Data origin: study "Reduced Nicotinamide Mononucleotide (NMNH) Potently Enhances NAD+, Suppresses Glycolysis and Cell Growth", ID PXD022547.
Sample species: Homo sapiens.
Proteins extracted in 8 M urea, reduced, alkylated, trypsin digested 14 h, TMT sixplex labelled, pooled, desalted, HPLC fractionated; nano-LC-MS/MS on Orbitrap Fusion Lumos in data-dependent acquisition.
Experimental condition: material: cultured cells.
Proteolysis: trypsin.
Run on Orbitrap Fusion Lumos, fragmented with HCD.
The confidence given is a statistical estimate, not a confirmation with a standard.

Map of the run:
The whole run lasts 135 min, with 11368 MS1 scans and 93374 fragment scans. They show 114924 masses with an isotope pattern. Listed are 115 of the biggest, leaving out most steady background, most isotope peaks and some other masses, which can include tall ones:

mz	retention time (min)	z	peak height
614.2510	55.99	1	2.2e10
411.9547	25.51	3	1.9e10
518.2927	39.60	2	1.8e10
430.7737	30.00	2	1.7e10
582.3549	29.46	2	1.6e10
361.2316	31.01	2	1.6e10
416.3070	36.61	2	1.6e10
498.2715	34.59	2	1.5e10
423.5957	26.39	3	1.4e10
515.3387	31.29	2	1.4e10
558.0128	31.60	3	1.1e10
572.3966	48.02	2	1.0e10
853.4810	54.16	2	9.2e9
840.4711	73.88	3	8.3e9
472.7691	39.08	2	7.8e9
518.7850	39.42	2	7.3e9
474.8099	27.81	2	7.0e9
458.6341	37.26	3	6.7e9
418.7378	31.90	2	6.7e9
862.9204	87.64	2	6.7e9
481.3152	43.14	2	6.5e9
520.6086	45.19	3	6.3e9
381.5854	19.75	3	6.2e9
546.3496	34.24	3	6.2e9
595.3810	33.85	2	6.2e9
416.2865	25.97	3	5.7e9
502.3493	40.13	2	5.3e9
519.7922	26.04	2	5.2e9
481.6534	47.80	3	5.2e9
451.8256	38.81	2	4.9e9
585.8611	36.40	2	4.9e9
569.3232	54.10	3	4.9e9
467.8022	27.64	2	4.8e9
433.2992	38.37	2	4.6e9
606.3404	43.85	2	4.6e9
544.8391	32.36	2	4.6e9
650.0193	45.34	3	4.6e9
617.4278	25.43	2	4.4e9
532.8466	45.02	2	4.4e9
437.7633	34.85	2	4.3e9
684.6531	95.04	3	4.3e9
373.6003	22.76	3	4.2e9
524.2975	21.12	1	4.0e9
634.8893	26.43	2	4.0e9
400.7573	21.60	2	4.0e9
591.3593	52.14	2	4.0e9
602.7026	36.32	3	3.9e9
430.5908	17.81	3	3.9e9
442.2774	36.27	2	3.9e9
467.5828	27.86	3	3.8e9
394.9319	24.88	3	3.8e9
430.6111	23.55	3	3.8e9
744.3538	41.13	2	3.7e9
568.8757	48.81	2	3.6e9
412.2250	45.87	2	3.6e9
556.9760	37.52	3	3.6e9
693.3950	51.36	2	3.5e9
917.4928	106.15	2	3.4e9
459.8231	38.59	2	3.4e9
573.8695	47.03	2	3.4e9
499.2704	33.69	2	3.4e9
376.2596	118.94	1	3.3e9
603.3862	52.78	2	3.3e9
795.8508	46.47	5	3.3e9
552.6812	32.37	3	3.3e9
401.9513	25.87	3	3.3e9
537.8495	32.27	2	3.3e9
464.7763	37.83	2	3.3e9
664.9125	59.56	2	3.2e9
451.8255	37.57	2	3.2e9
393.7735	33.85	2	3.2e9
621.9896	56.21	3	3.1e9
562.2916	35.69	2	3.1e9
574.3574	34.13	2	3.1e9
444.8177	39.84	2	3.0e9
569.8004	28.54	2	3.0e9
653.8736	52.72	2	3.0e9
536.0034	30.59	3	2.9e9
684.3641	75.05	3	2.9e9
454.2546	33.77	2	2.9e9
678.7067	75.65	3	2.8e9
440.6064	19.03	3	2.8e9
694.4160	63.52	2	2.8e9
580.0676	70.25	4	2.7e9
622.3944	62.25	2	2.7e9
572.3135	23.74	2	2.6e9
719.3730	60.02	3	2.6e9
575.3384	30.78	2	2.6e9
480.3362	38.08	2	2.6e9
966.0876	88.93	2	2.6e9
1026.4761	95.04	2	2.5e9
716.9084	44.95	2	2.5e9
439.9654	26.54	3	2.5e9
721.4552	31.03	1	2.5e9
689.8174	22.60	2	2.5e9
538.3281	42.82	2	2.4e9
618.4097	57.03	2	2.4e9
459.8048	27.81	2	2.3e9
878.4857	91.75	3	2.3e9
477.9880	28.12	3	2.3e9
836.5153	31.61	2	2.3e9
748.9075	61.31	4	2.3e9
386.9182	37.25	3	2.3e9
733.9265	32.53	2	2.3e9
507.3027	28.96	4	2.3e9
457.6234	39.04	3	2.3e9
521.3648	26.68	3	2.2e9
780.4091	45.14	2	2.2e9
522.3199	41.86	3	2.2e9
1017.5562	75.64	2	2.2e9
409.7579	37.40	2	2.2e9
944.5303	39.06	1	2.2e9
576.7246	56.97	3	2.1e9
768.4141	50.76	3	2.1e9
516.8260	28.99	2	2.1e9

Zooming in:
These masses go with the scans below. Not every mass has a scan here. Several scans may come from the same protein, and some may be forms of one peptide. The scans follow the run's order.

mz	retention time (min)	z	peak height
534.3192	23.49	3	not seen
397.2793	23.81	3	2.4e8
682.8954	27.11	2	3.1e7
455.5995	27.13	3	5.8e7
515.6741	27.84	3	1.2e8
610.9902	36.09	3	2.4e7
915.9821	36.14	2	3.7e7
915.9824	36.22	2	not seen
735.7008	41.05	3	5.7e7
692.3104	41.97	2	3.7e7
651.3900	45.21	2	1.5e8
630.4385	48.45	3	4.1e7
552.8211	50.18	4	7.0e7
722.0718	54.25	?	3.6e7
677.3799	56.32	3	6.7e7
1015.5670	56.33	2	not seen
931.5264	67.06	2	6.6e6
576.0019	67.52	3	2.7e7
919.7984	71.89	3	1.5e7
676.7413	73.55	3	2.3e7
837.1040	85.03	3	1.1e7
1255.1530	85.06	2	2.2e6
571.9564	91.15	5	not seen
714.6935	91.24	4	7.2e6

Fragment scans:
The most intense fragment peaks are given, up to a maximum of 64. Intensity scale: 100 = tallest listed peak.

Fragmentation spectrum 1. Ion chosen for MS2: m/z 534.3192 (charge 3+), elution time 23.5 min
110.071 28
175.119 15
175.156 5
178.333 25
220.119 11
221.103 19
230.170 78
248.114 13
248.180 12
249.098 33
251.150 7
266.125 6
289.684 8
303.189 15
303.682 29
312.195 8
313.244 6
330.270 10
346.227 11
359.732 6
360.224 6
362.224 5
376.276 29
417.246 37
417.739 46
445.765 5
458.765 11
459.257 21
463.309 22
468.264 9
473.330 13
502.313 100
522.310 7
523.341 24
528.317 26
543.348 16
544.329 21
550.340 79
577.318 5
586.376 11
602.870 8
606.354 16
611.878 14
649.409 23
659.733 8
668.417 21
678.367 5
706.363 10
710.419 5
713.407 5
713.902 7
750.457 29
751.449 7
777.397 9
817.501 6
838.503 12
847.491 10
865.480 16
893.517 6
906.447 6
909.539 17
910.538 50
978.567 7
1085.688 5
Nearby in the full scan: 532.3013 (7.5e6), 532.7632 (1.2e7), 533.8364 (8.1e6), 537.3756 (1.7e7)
Peaks accounted for: 376.276 y1; 463.309 y2; 550.340 y3; 649.409 y4; 750.457 y5; 865.480 y6; 978.567 y7; 668.417 y8++; 266.125 b2; 312.195 b3++; 248.114 b2-H2O; 249.098 b2-NH3; 606.354 b3-NH3; 303.189 b3-H2O++; 303.682 b3-NH3++; 359.732 b4-H2O++; 360.224 b4-NH3++; 417.246 b5-H2O++; 417.739 b5-NH3++; 468.264 b6-NH3++; 528.317 p-H2O+++; 586.376 internal K[+229.1629]LD; 110.071 Imm-H; 230.170 intact tag
Top candidate: QHK[+229.1629]LDTVSSK[+229.1629] - 99%
Source protein: DNA repair protein RAD50 (RAD50, Q92878)

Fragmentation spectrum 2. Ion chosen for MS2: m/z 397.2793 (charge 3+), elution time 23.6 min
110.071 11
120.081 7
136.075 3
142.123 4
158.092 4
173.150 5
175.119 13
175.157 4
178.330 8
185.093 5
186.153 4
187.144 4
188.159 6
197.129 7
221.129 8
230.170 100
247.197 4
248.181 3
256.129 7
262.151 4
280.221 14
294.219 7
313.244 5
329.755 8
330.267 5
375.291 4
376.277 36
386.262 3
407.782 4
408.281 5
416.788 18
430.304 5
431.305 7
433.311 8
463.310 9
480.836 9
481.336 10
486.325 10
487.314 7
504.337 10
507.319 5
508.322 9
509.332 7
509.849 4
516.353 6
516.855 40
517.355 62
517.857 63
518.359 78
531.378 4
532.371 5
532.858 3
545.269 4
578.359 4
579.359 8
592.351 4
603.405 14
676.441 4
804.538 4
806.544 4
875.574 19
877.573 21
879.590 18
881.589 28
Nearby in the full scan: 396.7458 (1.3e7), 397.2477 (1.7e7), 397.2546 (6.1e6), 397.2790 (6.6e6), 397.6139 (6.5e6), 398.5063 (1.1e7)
Peaks accounted for: -
Top candidate: none found

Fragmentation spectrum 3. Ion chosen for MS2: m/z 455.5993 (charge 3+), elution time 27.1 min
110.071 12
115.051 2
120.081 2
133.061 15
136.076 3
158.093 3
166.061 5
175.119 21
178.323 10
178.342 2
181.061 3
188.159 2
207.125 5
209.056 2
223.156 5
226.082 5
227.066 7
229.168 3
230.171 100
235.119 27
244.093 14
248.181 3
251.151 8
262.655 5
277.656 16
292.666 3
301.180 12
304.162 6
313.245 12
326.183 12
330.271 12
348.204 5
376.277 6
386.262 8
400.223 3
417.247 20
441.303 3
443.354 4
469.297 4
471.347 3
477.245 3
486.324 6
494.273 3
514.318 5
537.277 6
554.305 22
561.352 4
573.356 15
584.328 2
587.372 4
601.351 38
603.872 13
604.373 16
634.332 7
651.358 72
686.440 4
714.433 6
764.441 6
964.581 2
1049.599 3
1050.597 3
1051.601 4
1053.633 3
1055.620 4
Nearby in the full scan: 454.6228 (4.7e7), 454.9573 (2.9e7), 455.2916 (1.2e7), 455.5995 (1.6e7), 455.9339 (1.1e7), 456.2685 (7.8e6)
Peaks accounted for: 175.119 y1; 304.162 y2; 417.247 y3; 554.305 y4; 277.656 y4++; 651.358 y5; 326.183 y5++; 764.441 y6; 561.352 y7++; 244.093 b2; 601.351 b3; 301.180 b3++; 714.433 b4; 158.093 y1-NH3; 400.223 y3-NH3; 537.277 y4-NH3; 634.332 y5-NH3; 226.082 b2-H2O; 227.066 b2-NH3; 584.328 b3-NH3; 292.666 b3-NH3++; 573.356 a3; 686.440 a4; 207.125 internal PH-CO; 223.156 internal HL-CO; 235.119 internal PH; 251.151 internal HL; 348.204 internal LPH; 443.354 internal K[+229.1629]L-CO; 471.347 internal K[+229.1629]L; 477.245 internal PHLE; 486.324 internal QK[+229.1629]; 110.071 Imm-H; 230.171 intact tag
Top candidate: DQK[+229.1629]LPHLER - 99%
Source protein: Trifunctional purine biosynthetic protein adenosine-3 (GART, P22102)

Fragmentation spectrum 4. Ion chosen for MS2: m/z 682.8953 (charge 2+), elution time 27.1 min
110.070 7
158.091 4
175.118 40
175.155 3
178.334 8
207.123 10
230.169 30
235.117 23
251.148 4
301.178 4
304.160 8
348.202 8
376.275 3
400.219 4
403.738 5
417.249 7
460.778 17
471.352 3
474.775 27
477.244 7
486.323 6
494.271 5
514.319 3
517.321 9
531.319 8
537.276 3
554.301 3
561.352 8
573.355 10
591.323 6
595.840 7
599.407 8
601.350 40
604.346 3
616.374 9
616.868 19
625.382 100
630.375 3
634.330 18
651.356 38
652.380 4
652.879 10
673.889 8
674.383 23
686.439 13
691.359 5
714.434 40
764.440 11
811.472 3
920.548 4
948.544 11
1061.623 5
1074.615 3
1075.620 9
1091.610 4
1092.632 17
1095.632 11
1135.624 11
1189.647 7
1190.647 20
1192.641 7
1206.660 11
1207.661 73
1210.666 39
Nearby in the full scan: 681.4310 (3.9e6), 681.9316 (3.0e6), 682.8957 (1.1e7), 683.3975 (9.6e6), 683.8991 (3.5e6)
The same neutral mass as scan 3, in a different charge state and at about the same time. Recurring here: that scan's b4, y1, y2, y3, y4, y5, y6 and y7++.
Peaks accounted for: 175.118 y1; 304.160 y2; 417.249 y3; 554.301 y4; 651.356 y5; 764.440 y6; 561.352 y7++; 625.382 y8++; 601.350 b3; 714.434 b4; 948.544 b6; 474.775 b6++; 1061.623 b7; 531.319 b7++; 595.840 b8++; 158.091 y1-NH3; 400.219 y3-NH3; 537.276 y4-NH3; 634.330 y5-NH3; 616.374 y8-H2O++; 616.868 y8-NH3++; 573.355 a3; 686.439 a4; 920.548 a6; 673.889 p-H2O++; 674.383 p-NH3++; 207.123 internal PH-CO; 235.117 internal PH; 251.148 internal HL; 348.202 internal LPH; 471.352 internal K[+229.1629]L; 477.244 internal PHLE; 486.323 internal QK[+229.1629]; 599.407 internal QK[+229.1629]L; 110.070 Imm-H; 230.169 intact tag
Top candidate: DQK[+229.1629]LPHLER - 99%
Source protein: Trifunctional purine biosynthetic protein adenosine-3 (GART, P22102)

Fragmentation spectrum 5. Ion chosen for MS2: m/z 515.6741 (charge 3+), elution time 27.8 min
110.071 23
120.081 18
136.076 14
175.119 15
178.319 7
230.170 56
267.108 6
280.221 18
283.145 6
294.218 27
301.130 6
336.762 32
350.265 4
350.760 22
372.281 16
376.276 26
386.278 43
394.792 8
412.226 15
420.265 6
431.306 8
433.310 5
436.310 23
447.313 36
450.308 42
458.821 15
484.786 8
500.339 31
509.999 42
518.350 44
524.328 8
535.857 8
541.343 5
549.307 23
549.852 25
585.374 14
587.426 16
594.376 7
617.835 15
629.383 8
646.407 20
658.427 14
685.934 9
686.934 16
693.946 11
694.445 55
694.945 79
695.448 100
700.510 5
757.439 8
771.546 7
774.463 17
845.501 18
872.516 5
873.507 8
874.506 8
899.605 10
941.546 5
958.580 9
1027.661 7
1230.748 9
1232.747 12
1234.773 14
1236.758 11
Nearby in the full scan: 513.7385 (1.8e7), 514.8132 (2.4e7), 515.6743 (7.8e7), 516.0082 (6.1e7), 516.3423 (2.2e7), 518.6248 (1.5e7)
Peaks accounted for: 376.276 y1; 447.313 y2; 518.350 y3; 646.407 y4; 774.463 y5; 845.501 y6; 958.580 y7; 587.426 b1; 294.218 b1++; 700.510 b2; 350.760 b2++; 771.546 b3; 386.278 b3++; 899.605 b4; 450.308 b4++; 1027.661 b5; 549.852 b6++; 585.374 b7++; 500.339 y3-H2O; 629.383 y4-NH3; 757.439 y5-NH3; 541.343 b6-NH3++; 509.999 p-NH3+++; 230.170 intact tag
Top candidate: [+229.1629]-K[+229.1629]IAQQAAK[+229.1629] - 99%
Source protein: DNA repair protein RAD50 (RAD50, Q92878)

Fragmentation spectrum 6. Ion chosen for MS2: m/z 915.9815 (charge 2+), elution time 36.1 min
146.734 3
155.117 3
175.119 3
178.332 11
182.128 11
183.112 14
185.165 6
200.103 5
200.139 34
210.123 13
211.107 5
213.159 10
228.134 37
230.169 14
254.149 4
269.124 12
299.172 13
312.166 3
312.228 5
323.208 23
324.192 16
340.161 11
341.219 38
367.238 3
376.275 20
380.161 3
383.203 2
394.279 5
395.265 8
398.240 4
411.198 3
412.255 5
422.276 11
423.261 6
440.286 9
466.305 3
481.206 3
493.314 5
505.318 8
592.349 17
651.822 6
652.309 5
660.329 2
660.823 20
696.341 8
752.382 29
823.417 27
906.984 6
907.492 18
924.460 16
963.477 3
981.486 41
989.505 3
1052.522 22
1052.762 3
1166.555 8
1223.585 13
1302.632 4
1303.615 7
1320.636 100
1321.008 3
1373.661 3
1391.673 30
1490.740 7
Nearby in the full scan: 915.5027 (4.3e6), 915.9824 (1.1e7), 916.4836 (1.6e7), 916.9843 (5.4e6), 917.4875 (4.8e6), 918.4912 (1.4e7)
Peaks accounted for: 376.275 y1; 505.318 y2; 592.349 y3; 752.382 y4; 823.417 y5; 924.460 y6; 981.486 y7; 1052.522 y8; 1166.555 y9; 1223.585 y10; 1320.636 y11; 660.823 y11++; 1391.673 y12; 696.341 y12++; 1490.740 y13; 228.134 b2; 341.219 b3; 440.286 b4; 907.492 b10; 963.477 y7-H2O; 1302.632 y11-H2O; 1303.615 y11-NH3; 651.822 y11-H2O++; 652.309 y11-NH3++; 1373.661 y12-H2O; 210.123 b2-H2O; 211.107 b2-NH3; 323.208 b3-H2O; 324.192 b3-NH3; 422.276 b4-H2O; 423.261 b4-NH3; 493.314 b5-H2O; 200.139 a2; 906.984 p-H2O++; 185.165 internal VL-CO; 213.159 internal VL; 269.124 internal PGN; 312.228 internal VLV; 340.161 internal APGN; 230.169 intact tag
Top candidate: QVLVAPGNAGTAC[+57.0215]SEK[+229.1629] - 99%
Source protein: Trifunctional purine biosynthetic protein adenosine-3 (GART, P22102)

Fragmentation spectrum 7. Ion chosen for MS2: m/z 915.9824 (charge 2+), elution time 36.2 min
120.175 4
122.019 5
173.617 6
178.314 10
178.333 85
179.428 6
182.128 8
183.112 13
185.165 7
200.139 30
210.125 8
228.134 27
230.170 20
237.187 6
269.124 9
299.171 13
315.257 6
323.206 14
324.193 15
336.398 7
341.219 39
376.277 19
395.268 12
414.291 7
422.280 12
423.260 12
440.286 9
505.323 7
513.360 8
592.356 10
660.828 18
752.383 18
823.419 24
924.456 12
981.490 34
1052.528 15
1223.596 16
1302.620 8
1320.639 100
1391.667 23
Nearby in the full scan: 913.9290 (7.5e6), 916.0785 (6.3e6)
Same precursor as scan 6 and at about the same time. Shared peaks include that scan's y5, y6, y7, y8, y10, y11, y11++ and y12.
Peaks accounted for: 376.277 y1; 505.323 y2; 592.356 y3; 752.383 y4; 823.419 y5; 924.456 y6; 981.490 y7; 1052.528 y8; 1223.596 y10; 1320.639 y11; 660.828 y11++; 1391.667 y12; 228.134 b2; 341.219 b3; 440.286 b4; 1302.620 y11-H2O; 210.125 b2-H2O; 323.206 b3-H2O; 324.193 b3-NH3; 422.280 b4-H2O; 423.260 b4-NH3; 200.139 a2; 269.124 internal PGN; 230.170 intact tag
Top candidate: QVLVAPGNAGTAC[+57.0215]SEK[+229.1629] - 99%
Source protein: Trifunctional purine biosynthetic protein adenosine-3 (GART, P22102)

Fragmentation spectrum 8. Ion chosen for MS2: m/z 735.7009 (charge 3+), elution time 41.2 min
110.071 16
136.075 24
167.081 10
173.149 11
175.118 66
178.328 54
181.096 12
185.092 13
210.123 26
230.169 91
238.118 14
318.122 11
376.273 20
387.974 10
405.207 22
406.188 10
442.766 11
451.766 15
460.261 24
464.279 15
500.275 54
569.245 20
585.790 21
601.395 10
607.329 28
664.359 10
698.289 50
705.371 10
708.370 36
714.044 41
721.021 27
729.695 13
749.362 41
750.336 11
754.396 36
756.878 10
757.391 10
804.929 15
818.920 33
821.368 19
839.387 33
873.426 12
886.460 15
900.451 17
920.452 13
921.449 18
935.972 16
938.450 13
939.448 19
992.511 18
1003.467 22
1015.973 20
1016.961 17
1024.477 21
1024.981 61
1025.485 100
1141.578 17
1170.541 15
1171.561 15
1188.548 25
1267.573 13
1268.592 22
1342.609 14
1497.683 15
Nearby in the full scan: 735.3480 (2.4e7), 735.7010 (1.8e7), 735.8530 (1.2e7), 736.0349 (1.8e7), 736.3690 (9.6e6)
Peaks accounted for: 175.118 y1; 406.188 y3; 569.245 y4; 698.289 y5; 585.790 y7++; 1497.683 y10; 749.362 y10++; 873.426 y12++; 460.261 b2; 607.329 b3; 708.370 b4; 754.396 b9++; 818.920 b10++; 900.451 b11++; 935.972 b12++; 1015.973 b13++; 318.122 y2-NH3; 729.695 p-H2O+++; 136.075 Imm-Y; 230.169 intact tag
Top candidate: [+229.1629]-TEFTPTEK[+229.1629]DEYAC[+57.0215]R - 99%
Source protein: Beta-2-microglobulin (B2M, P61769)

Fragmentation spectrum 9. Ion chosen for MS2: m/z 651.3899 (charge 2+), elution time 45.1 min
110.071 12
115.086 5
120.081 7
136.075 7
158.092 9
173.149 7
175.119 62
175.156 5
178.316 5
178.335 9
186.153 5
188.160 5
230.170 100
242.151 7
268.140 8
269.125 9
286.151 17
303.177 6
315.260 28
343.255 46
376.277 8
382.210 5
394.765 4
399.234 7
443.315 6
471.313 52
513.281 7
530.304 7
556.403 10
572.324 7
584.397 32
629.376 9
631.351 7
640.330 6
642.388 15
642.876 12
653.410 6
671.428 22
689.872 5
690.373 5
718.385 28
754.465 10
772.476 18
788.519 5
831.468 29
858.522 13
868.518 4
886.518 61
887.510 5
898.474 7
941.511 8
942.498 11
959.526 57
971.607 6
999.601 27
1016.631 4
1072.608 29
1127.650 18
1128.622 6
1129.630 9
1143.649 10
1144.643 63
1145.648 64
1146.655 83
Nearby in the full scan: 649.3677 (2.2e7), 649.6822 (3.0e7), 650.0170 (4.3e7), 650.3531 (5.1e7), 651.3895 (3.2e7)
Peaks accounted for: 175.119 y1; 303.177 y2; 530.304 y4; 631.351 y5; 718.385 y6; 831.468 y7; 959.526 y8; 343.255 b1; 471.313 b2; 584.397 b3; 671.428 b4; 772.476 b5; 886.518 b6; 999.601 b7; 158.092 y1-NH3; 286.151 y2-NH3; 399.234 y3-NH3; 513.281 y4-NH3; 941.511 y8-H2O; 942.498 y8-NH3; 754.465 b5-H2O; 315.260 a1; 443.315 a2; 556.403 a3; 858.522 a6; 971.607 a7; 642.388 p-H2O++; 642.876 p-NH3++; 242.151 internal QI; 230.170 intact tag
Top candidate: [+229.1629]-LQISTNLQR - 99%
Source protein: DNA repair protein RAD50 (RAD50, Q92878)

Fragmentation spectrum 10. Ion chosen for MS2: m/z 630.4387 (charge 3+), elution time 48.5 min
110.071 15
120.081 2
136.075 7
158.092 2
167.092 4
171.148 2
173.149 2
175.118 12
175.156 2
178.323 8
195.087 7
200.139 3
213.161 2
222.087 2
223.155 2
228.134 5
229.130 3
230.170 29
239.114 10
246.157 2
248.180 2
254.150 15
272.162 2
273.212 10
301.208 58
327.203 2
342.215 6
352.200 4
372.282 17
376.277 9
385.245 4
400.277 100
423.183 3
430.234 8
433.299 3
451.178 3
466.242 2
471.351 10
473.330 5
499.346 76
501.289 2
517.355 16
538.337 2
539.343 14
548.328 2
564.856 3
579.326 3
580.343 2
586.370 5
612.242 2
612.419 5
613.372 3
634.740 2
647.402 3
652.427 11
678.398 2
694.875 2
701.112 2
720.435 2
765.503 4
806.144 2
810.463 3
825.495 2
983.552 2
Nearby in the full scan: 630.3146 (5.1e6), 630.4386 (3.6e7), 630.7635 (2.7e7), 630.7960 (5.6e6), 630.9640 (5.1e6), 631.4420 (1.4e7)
Peaks accounted for: -
Top candidate: no peptide assigned

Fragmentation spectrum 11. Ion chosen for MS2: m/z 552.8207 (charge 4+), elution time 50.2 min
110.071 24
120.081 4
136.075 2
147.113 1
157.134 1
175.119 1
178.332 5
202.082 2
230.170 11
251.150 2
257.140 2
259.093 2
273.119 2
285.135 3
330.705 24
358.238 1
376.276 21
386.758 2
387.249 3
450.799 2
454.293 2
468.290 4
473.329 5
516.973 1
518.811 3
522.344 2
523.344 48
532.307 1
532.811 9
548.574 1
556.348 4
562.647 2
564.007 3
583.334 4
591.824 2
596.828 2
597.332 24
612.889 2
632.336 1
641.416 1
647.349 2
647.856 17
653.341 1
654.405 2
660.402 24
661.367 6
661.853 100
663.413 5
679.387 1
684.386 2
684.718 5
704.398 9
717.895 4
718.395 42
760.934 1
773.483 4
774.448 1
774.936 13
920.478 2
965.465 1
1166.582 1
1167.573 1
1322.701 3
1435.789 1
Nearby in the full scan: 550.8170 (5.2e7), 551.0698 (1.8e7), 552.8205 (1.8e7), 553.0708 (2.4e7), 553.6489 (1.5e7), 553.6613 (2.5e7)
Peaks accounted for: 376.276 y1; 523.344 y2; 660.402 y3; 330.705 y3++; 773.483 y4; 387.249 y4++; 386.758 b3++; 468.290 b4++; 532.811 b5++; 597.332 b6++; 1322.701 b7; 661.853 b7++; 1435.789 b8; 718.395 b8++; 774.936 b9++; 562.647 b10+++; 653.341 b7-NH3++; 251.150 internal IH; 257.140 internal HF-CO; 259.093 internal EE; 285.135 internal HF; 110.071 Imm-H; 120.081 Imm-F; 136.075 Imm-Y; 230.170 intact tag
Top candidate: [+229.1629]-QK[+229.1629]GYEEEIIHFK[+229.1629] - 99%
Source protein: DNA repair protein RAD50 (RAD50, Q92878)

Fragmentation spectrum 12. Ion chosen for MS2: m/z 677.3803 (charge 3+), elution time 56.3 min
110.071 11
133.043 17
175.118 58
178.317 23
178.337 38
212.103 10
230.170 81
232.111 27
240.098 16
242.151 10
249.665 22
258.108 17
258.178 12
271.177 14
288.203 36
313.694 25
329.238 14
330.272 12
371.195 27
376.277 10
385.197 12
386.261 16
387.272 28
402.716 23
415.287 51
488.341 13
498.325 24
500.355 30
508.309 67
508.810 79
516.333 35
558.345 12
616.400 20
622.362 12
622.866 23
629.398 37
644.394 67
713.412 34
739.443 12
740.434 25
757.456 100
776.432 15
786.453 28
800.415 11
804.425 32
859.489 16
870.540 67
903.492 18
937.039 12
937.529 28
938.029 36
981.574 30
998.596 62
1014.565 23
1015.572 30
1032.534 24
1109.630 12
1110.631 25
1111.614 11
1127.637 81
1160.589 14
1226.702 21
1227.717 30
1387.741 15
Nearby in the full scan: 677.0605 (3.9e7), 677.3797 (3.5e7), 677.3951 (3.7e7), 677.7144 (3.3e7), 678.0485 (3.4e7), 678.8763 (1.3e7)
Peaks accounted for: 175.118 y1; 288.203 y2; 387.272 y3; 500.355 y4; 629.398 y5; 757.456 y6; 870.540 y7; 998.596 y8; 1127.637 y9; 1226.702 y10; 415.287 b2; 516.333 b3; 644.394 b4; 804.425 b5; 402.716 b5++; 903.492 b6; 1032.534 b7; 1160.589 b8; 271.177 y2-NH3; 739.443 y6-H2O; 740.434 y6-NH3; 981.574 y8-NH3; 1109.630 y9-H2O; 498.325 b3-H2O; 249.665 b3-H2O++; 313.694 b4-H2O++; 330.272 a1; 488.341 a3; 616.400 a4; 776.432 a5; 1015.572 p++; 240.098 internal EQ-H2O; 242.151 internal QI; 258.108 internal EQ; 371.195 internal EQI; 133.043 Imm-C(cam); 230.170 intact tag
Top candidate: K[+229.1629]GTQC[+57.0215]VEQIQELVLR - 99%
Source protein: BRCA2 and CDKN1A-interacting protein (BCCIP, Q9P287)

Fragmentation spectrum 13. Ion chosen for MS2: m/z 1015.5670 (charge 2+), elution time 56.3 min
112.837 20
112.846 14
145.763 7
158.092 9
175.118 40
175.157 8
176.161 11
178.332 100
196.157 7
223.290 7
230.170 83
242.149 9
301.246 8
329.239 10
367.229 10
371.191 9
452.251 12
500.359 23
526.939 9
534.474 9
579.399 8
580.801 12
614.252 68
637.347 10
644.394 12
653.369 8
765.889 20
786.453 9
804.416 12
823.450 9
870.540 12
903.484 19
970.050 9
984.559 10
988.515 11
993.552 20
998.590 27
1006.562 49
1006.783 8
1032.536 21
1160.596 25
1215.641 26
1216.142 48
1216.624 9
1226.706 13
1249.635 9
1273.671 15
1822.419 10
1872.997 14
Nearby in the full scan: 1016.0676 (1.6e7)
Same neutral mass as scan 12, at another charge and at about the same time. A modification may sit on another residue here, which would move the fragments between the two sites. Shared peaks include scan 12's b6, b7, b8, y1, y4, y7, y8 and y10.
Peaks accounted for: 175.118 y1; 500.359 y4; 870.540 y7; 998.590 y8; 1226.706 y10; 644.394 b4; 804.416 b5; 903.484 b6; 1032.536 b7; 1160.596 b8; 580.801 b8++; 1273.671 b9; 637.347 b9++; 765.889 b11++; 158.092 y1-NH3; 1006.562 p-H2O++; 371.191 internal EQI; 230.170 intact tag
Top candidate: [+229.1629]-KGTQC[+57.0215]VEQIQELVLR - 65%; K[+229.1629]GTQC[+57.0215]VEQIQELVLR - 25%
The doubt is over which residue is modified.
Source protein: BRCA2 and CDKN1A-interacting protein (BCCIP, Q9P287)

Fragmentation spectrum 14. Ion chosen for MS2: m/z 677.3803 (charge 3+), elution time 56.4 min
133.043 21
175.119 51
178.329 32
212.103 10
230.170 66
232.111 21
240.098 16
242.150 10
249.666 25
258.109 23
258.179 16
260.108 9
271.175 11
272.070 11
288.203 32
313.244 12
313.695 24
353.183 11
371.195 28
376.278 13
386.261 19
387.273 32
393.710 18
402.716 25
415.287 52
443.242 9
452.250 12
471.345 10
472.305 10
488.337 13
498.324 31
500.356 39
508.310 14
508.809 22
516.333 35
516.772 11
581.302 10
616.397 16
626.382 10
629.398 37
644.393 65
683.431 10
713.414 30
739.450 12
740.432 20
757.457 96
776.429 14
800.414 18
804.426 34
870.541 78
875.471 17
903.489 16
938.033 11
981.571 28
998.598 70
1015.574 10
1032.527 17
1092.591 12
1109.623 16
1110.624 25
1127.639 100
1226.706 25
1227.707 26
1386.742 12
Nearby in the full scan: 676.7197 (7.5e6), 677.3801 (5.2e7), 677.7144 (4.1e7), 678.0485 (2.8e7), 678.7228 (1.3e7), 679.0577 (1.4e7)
The same precursor as scan 12 and at about the same time. Recurring here: that scan's y3, y4, y5, y6, y7, y8, y9 and y10.
Peaks accounted for: 175.119 y1; 288.203 y2; 387.273 y3; 500.356 y4; 629.398 y5; 757.457 y6; 870.541 y7; 998.598 y8; 1127.639 y9; 1226.706 y10; 1386.742 y11; 415.287 b2; 516.333 b3; 644.393 b4; 804.426 b5; 402.716 b5++; 903.489 b6; 452.250 b6++; 1032.527 b7; 516.772 b7++; 271.175 y2-NH3; 739.450 y6-H2O; 740.432 y6-NH3; 981.571 y8-NH3; 1109.623 y9-H2O; 1110.624 y9-NH3; 498.324 b3-H2O; 249.666 b3-H2O++; 626.382 b4-H2O; 313.695 b4-H2O++; 393.710 b5-H2O++; 443.242 b6-H2O++; 488.337 a3; 616.397 a4; 776.429 a5; 1015.574 p++; 232.111 internal C[+57.0215]V-CO; 240.098 internal EQ-H2O; 242.150 internal QI; 258.109 internal EQ; 260.108 internal C[+57.0215]V; 353.183 internal EQI-H2O; 371.195 internal EQI; 133.043 Imm-C(cam); 230.170 intact tag; 1227.707 y10 13C
Top candidate: K[+229.1629]GTQC[+57.0215]VEQIQELVLR - 98%
Source protein: BRCA2 and CDKN1A-interacting protein (BCCIP, Q9P287)

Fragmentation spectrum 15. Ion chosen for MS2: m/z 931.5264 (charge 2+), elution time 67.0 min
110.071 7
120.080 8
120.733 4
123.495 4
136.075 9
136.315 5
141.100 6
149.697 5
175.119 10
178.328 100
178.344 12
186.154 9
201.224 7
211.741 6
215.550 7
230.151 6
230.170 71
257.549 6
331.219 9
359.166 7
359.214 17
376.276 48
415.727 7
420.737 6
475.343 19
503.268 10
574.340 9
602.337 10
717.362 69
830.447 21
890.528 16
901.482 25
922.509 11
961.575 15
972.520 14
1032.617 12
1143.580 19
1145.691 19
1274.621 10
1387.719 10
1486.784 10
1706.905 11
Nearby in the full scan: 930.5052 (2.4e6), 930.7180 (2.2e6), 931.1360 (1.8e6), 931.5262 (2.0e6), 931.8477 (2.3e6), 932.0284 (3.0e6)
Peaks accounted for: 376.276 y1; 475.343 y2; 890.528 y6; 961.575 y7; 1032.617 y8; 1145.691 y9; 359.214 b1; 503.268 b3; 602.337 b4; 717.362 b5; 830.447 b6; 901.482 b7; 972.520 b8; 1143.580 b10; 1274.621 b11; 1387.719 b12; 1486.784 b13; 331.219 a1; 574.340 a4; 922.509 p-H2O++; 230.170 intact tag
Top candidate: [+229.1629]-ESGVDIAAGNMLVK[+229.1629] - 99%
Source protein: Trifunctional purine biosynthetic protein adenosine-3 (GART, P22102)

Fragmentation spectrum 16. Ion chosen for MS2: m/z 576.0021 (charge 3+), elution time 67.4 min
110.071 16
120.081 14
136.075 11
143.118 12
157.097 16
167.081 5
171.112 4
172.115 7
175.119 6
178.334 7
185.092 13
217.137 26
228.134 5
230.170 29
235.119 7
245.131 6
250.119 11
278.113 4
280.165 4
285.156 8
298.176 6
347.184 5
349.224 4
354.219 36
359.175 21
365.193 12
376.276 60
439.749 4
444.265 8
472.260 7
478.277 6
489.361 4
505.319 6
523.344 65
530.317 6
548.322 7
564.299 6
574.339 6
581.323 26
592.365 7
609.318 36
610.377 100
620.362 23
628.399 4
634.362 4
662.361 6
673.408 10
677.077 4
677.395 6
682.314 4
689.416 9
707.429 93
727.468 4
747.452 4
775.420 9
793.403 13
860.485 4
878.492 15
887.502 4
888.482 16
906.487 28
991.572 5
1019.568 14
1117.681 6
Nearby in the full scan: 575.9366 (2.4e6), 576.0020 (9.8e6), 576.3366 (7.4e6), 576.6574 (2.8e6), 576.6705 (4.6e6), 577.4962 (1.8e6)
Peaks accounted for: 376.276 y1; 523.344 y2; 610.377 y3; 707.429 y4; 354.219 y4++; 1117.681 y8; 245.131 b2; 359.175 b3; 472.260 b4; 609.318 b5; 793.403 b7; 906.487 b8; 1019.568 b9; 592.365 y3-H2O; 689.416 y4-H2O; 888.482 b8-H2O; 217.137 a2; 444.265 a4; 581.323 a5; 878.492 a8; 991.572 a9; 157.097 internal PS-CO; 167.081 internal PS-H2O; 185.092 internal PS; 228.134 internal LN; 235.119 internal HP; 280.165 internal PSL-H2O; 298.176 internal PSL; 365.193 internal NIH; 478.277 internal LNIH; 110.071 Imm-H; 120.081 Imm-F; 230.170 intact tag
Top candidate: MLNIHPSLLPSFK[+229.1629] - 99%
Source protein: Trifunctional purine biosynthetic protein adenosine-3 (GART, P22102)

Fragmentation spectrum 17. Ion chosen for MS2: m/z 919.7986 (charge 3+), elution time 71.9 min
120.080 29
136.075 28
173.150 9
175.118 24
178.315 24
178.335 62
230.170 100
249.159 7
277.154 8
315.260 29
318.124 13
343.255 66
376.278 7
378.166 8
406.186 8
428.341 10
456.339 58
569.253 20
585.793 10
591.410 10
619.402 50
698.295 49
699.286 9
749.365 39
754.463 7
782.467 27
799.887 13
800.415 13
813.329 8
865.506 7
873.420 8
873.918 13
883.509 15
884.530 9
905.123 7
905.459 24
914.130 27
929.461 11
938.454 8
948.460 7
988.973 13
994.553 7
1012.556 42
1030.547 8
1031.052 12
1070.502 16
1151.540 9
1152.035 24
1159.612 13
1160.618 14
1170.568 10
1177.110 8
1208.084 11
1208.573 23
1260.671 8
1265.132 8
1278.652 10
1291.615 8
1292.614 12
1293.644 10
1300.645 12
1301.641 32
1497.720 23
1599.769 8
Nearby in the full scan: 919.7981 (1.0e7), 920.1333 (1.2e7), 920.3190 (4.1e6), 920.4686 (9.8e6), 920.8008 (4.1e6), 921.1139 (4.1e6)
Relative to scan 8, the neutral mass is about 552.29 Da heavier. Shared peaks include that scan's y1, y3, y4, y5, y7++, y10++ and y12++. Shifted by that mass, divided by the ion's charge: that scan's b2 to 1012.556 (b6 here), b3 to 1159.612 (b7 here), b4 to 1260.671 (b8 here), b9++ to 1030.547 (b13++ here).
Peaks accounted for: 175.118 y1; 406.186 y3; 569.253 y4; 698.295 y5; 813.329 y6; 1170.568 y7; 585.793 y7++; 1497.720 y10; 749.365 y10++; 799.887 y11++; 873.420 y12++; 1151.540 y16++; 1208.084 y17++; 343.255 b1; 456.339 b2; 619.402 b3; 782.467 b4; 883.509 b5; 1012.556 b6; 1159.612 b7; 1260.671 b8; 1030.547 b13++; 318.124 y2-NH3; 865.506 b5-H2O; 994.553 b6-H2O; 315.260 a1; 428.341 a2; 591.410 a3; 914.130 p-NH3+++; 249.159 internal LY-CO; 277.154 internal LY; 378.166 internal TEF; 120.080 Imm-F; 136.075 Imm-Y; 230.170 intact tag; 873.918 y12++ 13C; 1031.052 b13++ 13C; 1152.035 y16++ 13C; 1160.618 b7 13C
Top candidate: [+229.1629]-LLYYTEFTPTEK[+229.1629]DEYAC[+57.0215]R - 99%
Source protein: Beta-2-microglobulin (B2M, P61769)

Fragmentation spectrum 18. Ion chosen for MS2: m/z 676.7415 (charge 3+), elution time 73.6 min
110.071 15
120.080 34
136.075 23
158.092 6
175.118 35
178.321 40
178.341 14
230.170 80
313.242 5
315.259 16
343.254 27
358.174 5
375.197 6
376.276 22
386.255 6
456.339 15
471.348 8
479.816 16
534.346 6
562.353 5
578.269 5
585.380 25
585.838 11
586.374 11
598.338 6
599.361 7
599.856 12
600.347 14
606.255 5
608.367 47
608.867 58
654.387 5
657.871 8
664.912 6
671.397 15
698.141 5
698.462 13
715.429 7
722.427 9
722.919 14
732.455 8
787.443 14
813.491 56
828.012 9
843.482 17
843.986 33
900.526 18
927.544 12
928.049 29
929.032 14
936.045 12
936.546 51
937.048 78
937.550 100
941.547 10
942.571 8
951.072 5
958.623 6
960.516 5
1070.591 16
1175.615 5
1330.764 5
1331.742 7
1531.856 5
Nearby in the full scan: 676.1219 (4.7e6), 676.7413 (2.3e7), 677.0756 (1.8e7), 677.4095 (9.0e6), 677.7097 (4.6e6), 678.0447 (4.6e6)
Peaks accounted for: 175.118 y1; 375.197 y3; 732.455 y4; 958.623 y6; 479.816 y6++; 608.367 y8++; 1330.764 y9; 722.427 y10++; 843.482 y12++; 343.254 b1; 456.339 b2; 585.380 b3; 698.462 b4; 813.491 b5; 941.547 b6; 1070.591 b7; 927.544 b12++; 158.092 y1-NH3; 358.174 y3-NH3; 715.429 y4-NH3; 599.361 y8-H2O++; 599.856 y8-NH3++; 315.259 a1; 230.170 intact tag; 608.867 y8++ 13C; 843.986 y12++ 13C
Top candidate: [+229.1629]-ILELDQELIK[+229.1629]AER - 99%
Source protein: DNA repair protein RAD50 (RAD50, Q92878)

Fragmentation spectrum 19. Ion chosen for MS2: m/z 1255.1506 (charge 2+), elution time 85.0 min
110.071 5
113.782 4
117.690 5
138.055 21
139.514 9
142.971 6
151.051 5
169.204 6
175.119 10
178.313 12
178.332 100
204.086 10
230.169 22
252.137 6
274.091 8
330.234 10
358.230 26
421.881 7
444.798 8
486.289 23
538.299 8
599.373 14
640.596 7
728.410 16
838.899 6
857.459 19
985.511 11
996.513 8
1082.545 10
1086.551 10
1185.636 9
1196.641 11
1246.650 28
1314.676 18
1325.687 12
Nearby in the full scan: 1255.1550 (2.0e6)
Peaks accounted for: 175.119 y1; 538.299 y4; 1082.545 y9; 358.230 b1; 486.289 b2; 599.373 b3; 728.410 b4; 857.459 b5; 985.511 b6; 1086.551 b7; 1185.636 b8; 1314.676 b9; 330.234 a1; 1246.650 p-NH3++; 230.169 intact tag
Top candidate: [+229.1629]-QQLEEQTVELSTEVQSLYR - 99%
Source protein: DNA repair protein RAD50 (RAD50, Q92878)

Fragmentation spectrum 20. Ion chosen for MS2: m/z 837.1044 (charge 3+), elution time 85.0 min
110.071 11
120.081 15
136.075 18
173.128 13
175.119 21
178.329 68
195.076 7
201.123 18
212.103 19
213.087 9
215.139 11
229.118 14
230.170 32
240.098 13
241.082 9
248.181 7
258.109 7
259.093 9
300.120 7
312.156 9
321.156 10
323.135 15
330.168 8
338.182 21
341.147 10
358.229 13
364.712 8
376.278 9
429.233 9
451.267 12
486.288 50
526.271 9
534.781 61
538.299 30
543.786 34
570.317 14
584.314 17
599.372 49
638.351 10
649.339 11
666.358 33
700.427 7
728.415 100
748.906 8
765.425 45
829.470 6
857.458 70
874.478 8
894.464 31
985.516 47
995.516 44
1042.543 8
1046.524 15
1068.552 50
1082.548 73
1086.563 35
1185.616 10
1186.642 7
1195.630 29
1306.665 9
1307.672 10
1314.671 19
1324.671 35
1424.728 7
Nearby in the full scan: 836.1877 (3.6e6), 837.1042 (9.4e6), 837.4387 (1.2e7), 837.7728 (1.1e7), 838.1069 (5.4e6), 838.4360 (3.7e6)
The same neutral mass as scan 19, at another charge and at about the same time. Shared peaks include scan 19's b4, b5, b6, b7, b9, y1, y4 and y9.
Peaks accounted for: 175.119 y1; 338.182 y2; 451.267 y3; 538.299 y4; 666.358 y5; 765.425 y6; 894.464 y7; 995.516 y8; 1082.548 y9; 1195.630 y10; 1324.671 y11; 358.229 b1; 486.288 b2; 599.372 b3; 728.415 b4; 857.458 b5; 985.516 b6; 1086.563 b7; 1314.671 b9; 321.156 y2-NH3; 1306.665 y11-H2O; 1068.552 b7-H2O; 173.128 internal TV-CO; 201.123 internal TV; 229.118 internal VE; 240.098 internal EQ-H2O; 241.082 internal EE-H2O; 258.109 internal EQ; 259.093 internal EE; 312.156 internal TVE-H2O; 330.168 internal TVE; 429.233 internal VELS; 136.075 Imm-Y; 230.170 intact tag; 1307.672 y11-H2O 13C
Top candidate: [+229.1629]-QQLEEQTVELSTEVQSLYR - 99%
Source protein: DNA repair protein RAD50 (RAD50, Q92878)

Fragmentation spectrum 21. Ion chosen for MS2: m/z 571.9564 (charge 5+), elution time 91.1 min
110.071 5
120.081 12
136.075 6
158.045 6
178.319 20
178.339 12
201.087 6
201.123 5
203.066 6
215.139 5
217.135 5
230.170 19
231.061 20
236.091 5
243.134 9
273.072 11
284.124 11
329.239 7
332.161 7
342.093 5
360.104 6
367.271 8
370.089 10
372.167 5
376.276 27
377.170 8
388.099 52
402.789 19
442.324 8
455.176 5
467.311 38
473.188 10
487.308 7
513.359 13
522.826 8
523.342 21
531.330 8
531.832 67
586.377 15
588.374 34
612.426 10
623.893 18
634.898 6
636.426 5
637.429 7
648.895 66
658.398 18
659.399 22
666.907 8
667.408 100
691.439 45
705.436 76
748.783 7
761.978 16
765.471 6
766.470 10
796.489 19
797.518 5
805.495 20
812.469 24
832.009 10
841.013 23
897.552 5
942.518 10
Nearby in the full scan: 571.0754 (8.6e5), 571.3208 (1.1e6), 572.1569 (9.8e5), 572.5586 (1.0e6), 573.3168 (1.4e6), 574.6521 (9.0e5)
Peaks accounted for: 376.276 y1; 367.271 y2++; 402.789 y3++; 467.311 y4++; 531.832 y5++; 588.374 y6++; 623.893 y7++; 667.408 y8++; 748.783 y16+++; 329.239 b1; 442.324 b2; 513.359 b3; 612.426 b4; 648.895 b10++; 705.436 b11++; 761.978 b12++; 805.495 b13++; 841.013 b14++; 897.552 b15++; 522.826 y5-H2O++; 658.398 y8-H2O++; 796.489 b13-H2O++; 832.009 b14-H2O++; 201.087 internal EA; 201.123 internal VT; 215.139 internal LE-CO; 243.134 internal LE; 230.170 intact tag
Top candidate: [+229.1629]-VLAVTAIRENLISALEEAK[+229.1629]K[+229.1629] - 99%
Source protein: Trifunctional purine biosynthetic protein adenosine-3 (GART, P22102)

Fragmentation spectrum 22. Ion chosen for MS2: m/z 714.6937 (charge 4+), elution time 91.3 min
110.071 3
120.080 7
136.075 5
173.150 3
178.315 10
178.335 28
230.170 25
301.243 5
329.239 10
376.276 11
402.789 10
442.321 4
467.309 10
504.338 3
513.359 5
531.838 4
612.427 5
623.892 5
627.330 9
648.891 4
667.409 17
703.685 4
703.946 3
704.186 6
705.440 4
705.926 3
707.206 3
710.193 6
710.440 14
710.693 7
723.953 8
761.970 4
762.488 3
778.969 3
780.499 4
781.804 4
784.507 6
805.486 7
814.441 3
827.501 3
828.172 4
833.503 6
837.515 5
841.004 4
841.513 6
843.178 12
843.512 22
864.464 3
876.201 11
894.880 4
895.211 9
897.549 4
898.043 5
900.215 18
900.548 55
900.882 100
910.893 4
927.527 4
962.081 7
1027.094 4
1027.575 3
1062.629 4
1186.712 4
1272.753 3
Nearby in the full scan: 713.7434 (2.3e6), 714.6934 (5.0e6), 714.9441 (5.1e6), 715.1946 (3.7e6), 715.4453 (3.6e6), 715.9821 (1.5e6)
Same neutral mass as scan 21, in a different charge state and at about the same time. Shared peaks include scan 21's b14++, b15++, y1, y3++, y4++, y5++, y7++ and y8++.
Peaks accounted for: 376.276 y1; 402.789 y3++; 467.309 y4++; 531.838 y5++; 623.892 y7++; 667.409 y8++; 723.953 y9++; 780.499 y10++; 837.515 y11++; 781.804 y17+++; 843.178 y19+++; 329.239 b1; 442.321 b2; 513.359 b3; 612.427 b4; 784.507 b6; 648.891 b10++; 705.440 b11++; 761.970 b12++; 805.486 b13++; 841.004 b14++; 897.549 b15++; 962.081 b16++; 827.501 b19+++; 301.243 a1; 710.193 p-H2O++++; 710.440 p-NH3++++; 230.170 intact tag; 710.693 p-NH3++++ 13C; 841.513 b14++ 13C; 843.512 y19+++ 13C; 898.043 b15++ 13C
Top candidate: [+229.1629]-VLAVTAIRENLISALEEAK[+229.1629]K[+229.1629] - 99%
Source protein: Trifunctional purine biosynthetic protein adenosine-3 (GART, P22102)

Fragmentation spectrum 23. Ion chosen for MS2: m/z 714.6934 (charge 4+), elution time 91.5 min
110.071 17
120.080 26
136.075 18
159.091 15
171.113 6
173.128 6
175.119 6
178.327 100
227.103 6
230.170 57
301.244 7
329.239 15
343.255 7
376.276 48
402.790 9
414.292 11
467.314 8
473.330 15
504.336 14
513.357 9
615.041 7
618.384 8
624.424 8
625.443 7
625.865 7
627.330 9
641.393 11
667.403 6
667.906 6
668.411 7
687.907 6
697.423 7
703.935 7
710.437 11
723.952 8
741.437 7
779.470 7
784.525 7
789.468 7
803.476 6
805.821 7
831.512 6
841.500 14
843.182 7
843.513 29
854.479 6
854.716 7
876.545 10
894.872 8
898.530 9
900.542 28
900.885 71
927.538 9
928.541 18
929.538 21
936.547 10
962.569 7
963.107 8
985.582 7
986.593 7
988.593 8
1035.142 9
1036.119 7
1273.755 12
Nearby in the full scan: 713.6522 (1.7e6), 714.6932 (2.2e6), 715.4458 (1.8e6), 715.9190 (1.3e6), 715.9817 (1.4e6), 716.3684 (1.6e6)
The same neutral mass as scan 21, in a different charge state and at about the same time. Shared peaks include scan 21's b1, b3, y1, y3++, y4++ and y8++.
Peaks accounted for: 376.276 y1; 402.790 y3++; 467.314 y4++; 667.403 y8++; 723.952 y9++; 843.182 y19+++; 329.239 b1; 513.357 b3; 301.244 a1; 710.437 p-NH3++++; 230.170 intact tag; 667.906 y8++ 13C; 668.411 y8++ 13C2
Top candidate: [+229.1629]-VLAVTAIRENLISALEEAK[+229.1629]K[+229.1629] - 90%
Source protein: Trifunctional purine biosynthetic protein adenosine-3 (GART, P22102)

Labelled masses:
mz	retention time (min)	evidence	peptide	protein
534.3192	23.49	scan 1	QHK[+229.1629]LDTVSSK[+229.1629]	RAD50
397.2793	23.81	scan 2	unknown	-
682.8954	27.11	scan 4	DQK[+229.1629]LPHLER	GART
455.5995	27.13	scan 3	DQK[+229.1629]LPHLER	GART
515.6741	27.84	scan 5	[+229.1629]-K[+229.1629]IAQQAAK[+229.1629]	RAD50
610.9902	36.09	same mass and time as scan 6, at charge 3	QVLVAPGNAGTAC[+57.0215]SEK[+229.1629]	GART
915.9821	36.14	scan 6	QVLVAPGNAGTAC[+57.0215]SEK[+229.1629]	GART
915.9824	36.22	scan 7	QVLVAPGNAGTAC[+57.0215]SEK[+229.1629]	GART
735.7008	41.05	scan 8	[+229.1629]-TEFTPTEK[+229.1629]DEYAC[+57.0215]R	B2M
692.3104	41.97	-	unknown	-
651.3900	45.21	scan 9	[+229.1629]-LQISTNLQR	RAD50
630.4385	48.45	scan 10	unknown	-
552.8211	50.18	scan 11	[+229.1629]-QK[+229.1629]GYEEEIIHFK[+229.1629]	RAD50
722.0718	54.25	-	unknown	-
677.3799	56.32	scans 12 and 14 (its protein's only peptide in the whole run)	K[+229.1629]GTQC[+57.0215]VEQIQELVLR	BCCIP (rests on one peptide)
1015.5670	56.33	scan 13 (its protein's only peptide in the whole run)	[+229.1629]-KGTQC[+57.0215]VEQIQELVLR (site uncertain)	BCCIP (rests on one peptide)
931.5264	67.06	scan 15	[+229.1629]-ESGVDIAAGNMLVK[+229.1629]	GART
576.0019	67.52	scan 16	MLNIHPSLLPSFK[+229.1629]	GART
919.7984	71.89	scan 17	[+229.1629]-LLYYTEFTPTEK[+229.1629]DEYAC[+57.0215]R	B2M
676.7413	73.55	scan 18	[+229.1629]-ILELDQELIK[+229.1629]AER	RAD50
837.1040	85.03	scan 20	[+229.1629]-QQLEEQTVELSTEVQSLYR	RAD50
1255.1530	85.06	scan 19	[+229.1629]-QQLEEQTVELSTEVQSLYR	RAD50
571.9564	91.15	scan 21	[+229.1629]-VLAVTAIRENLISALEEAK[+229.1629]K[+229.1629]	GART
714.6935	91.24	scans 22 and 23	[+229.1629]-VLAVTAIRENLISALEEAK[+229.1629]K[+229.1629]	GART

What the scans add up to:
- Scans 1, 5, 9, 11, 18, 19 and 20: 6 peptides of DNA repair protein RAD50 (RAD50, Q92878). These scans cover residues 474-486, 808-815, 836-845, 875-883, 885-903 and 1078-1089 of its 1312 residues.
- Scans 3, 4, 6, 7, 15, 16, 21, 22 and 23: 5 peptides of Trifunctional purine biosynthetic protein adenosine-3 (GART, P22102). These scans cover residues 29-44, 386-405, 439-452, 596-604 and 911-923 of its 1010 residues.
- Scans 8 and 17: 2 peptides of Beta-2-microglobulin (B2M, P61769). These scans cover residues 84-101 of its 119 residues.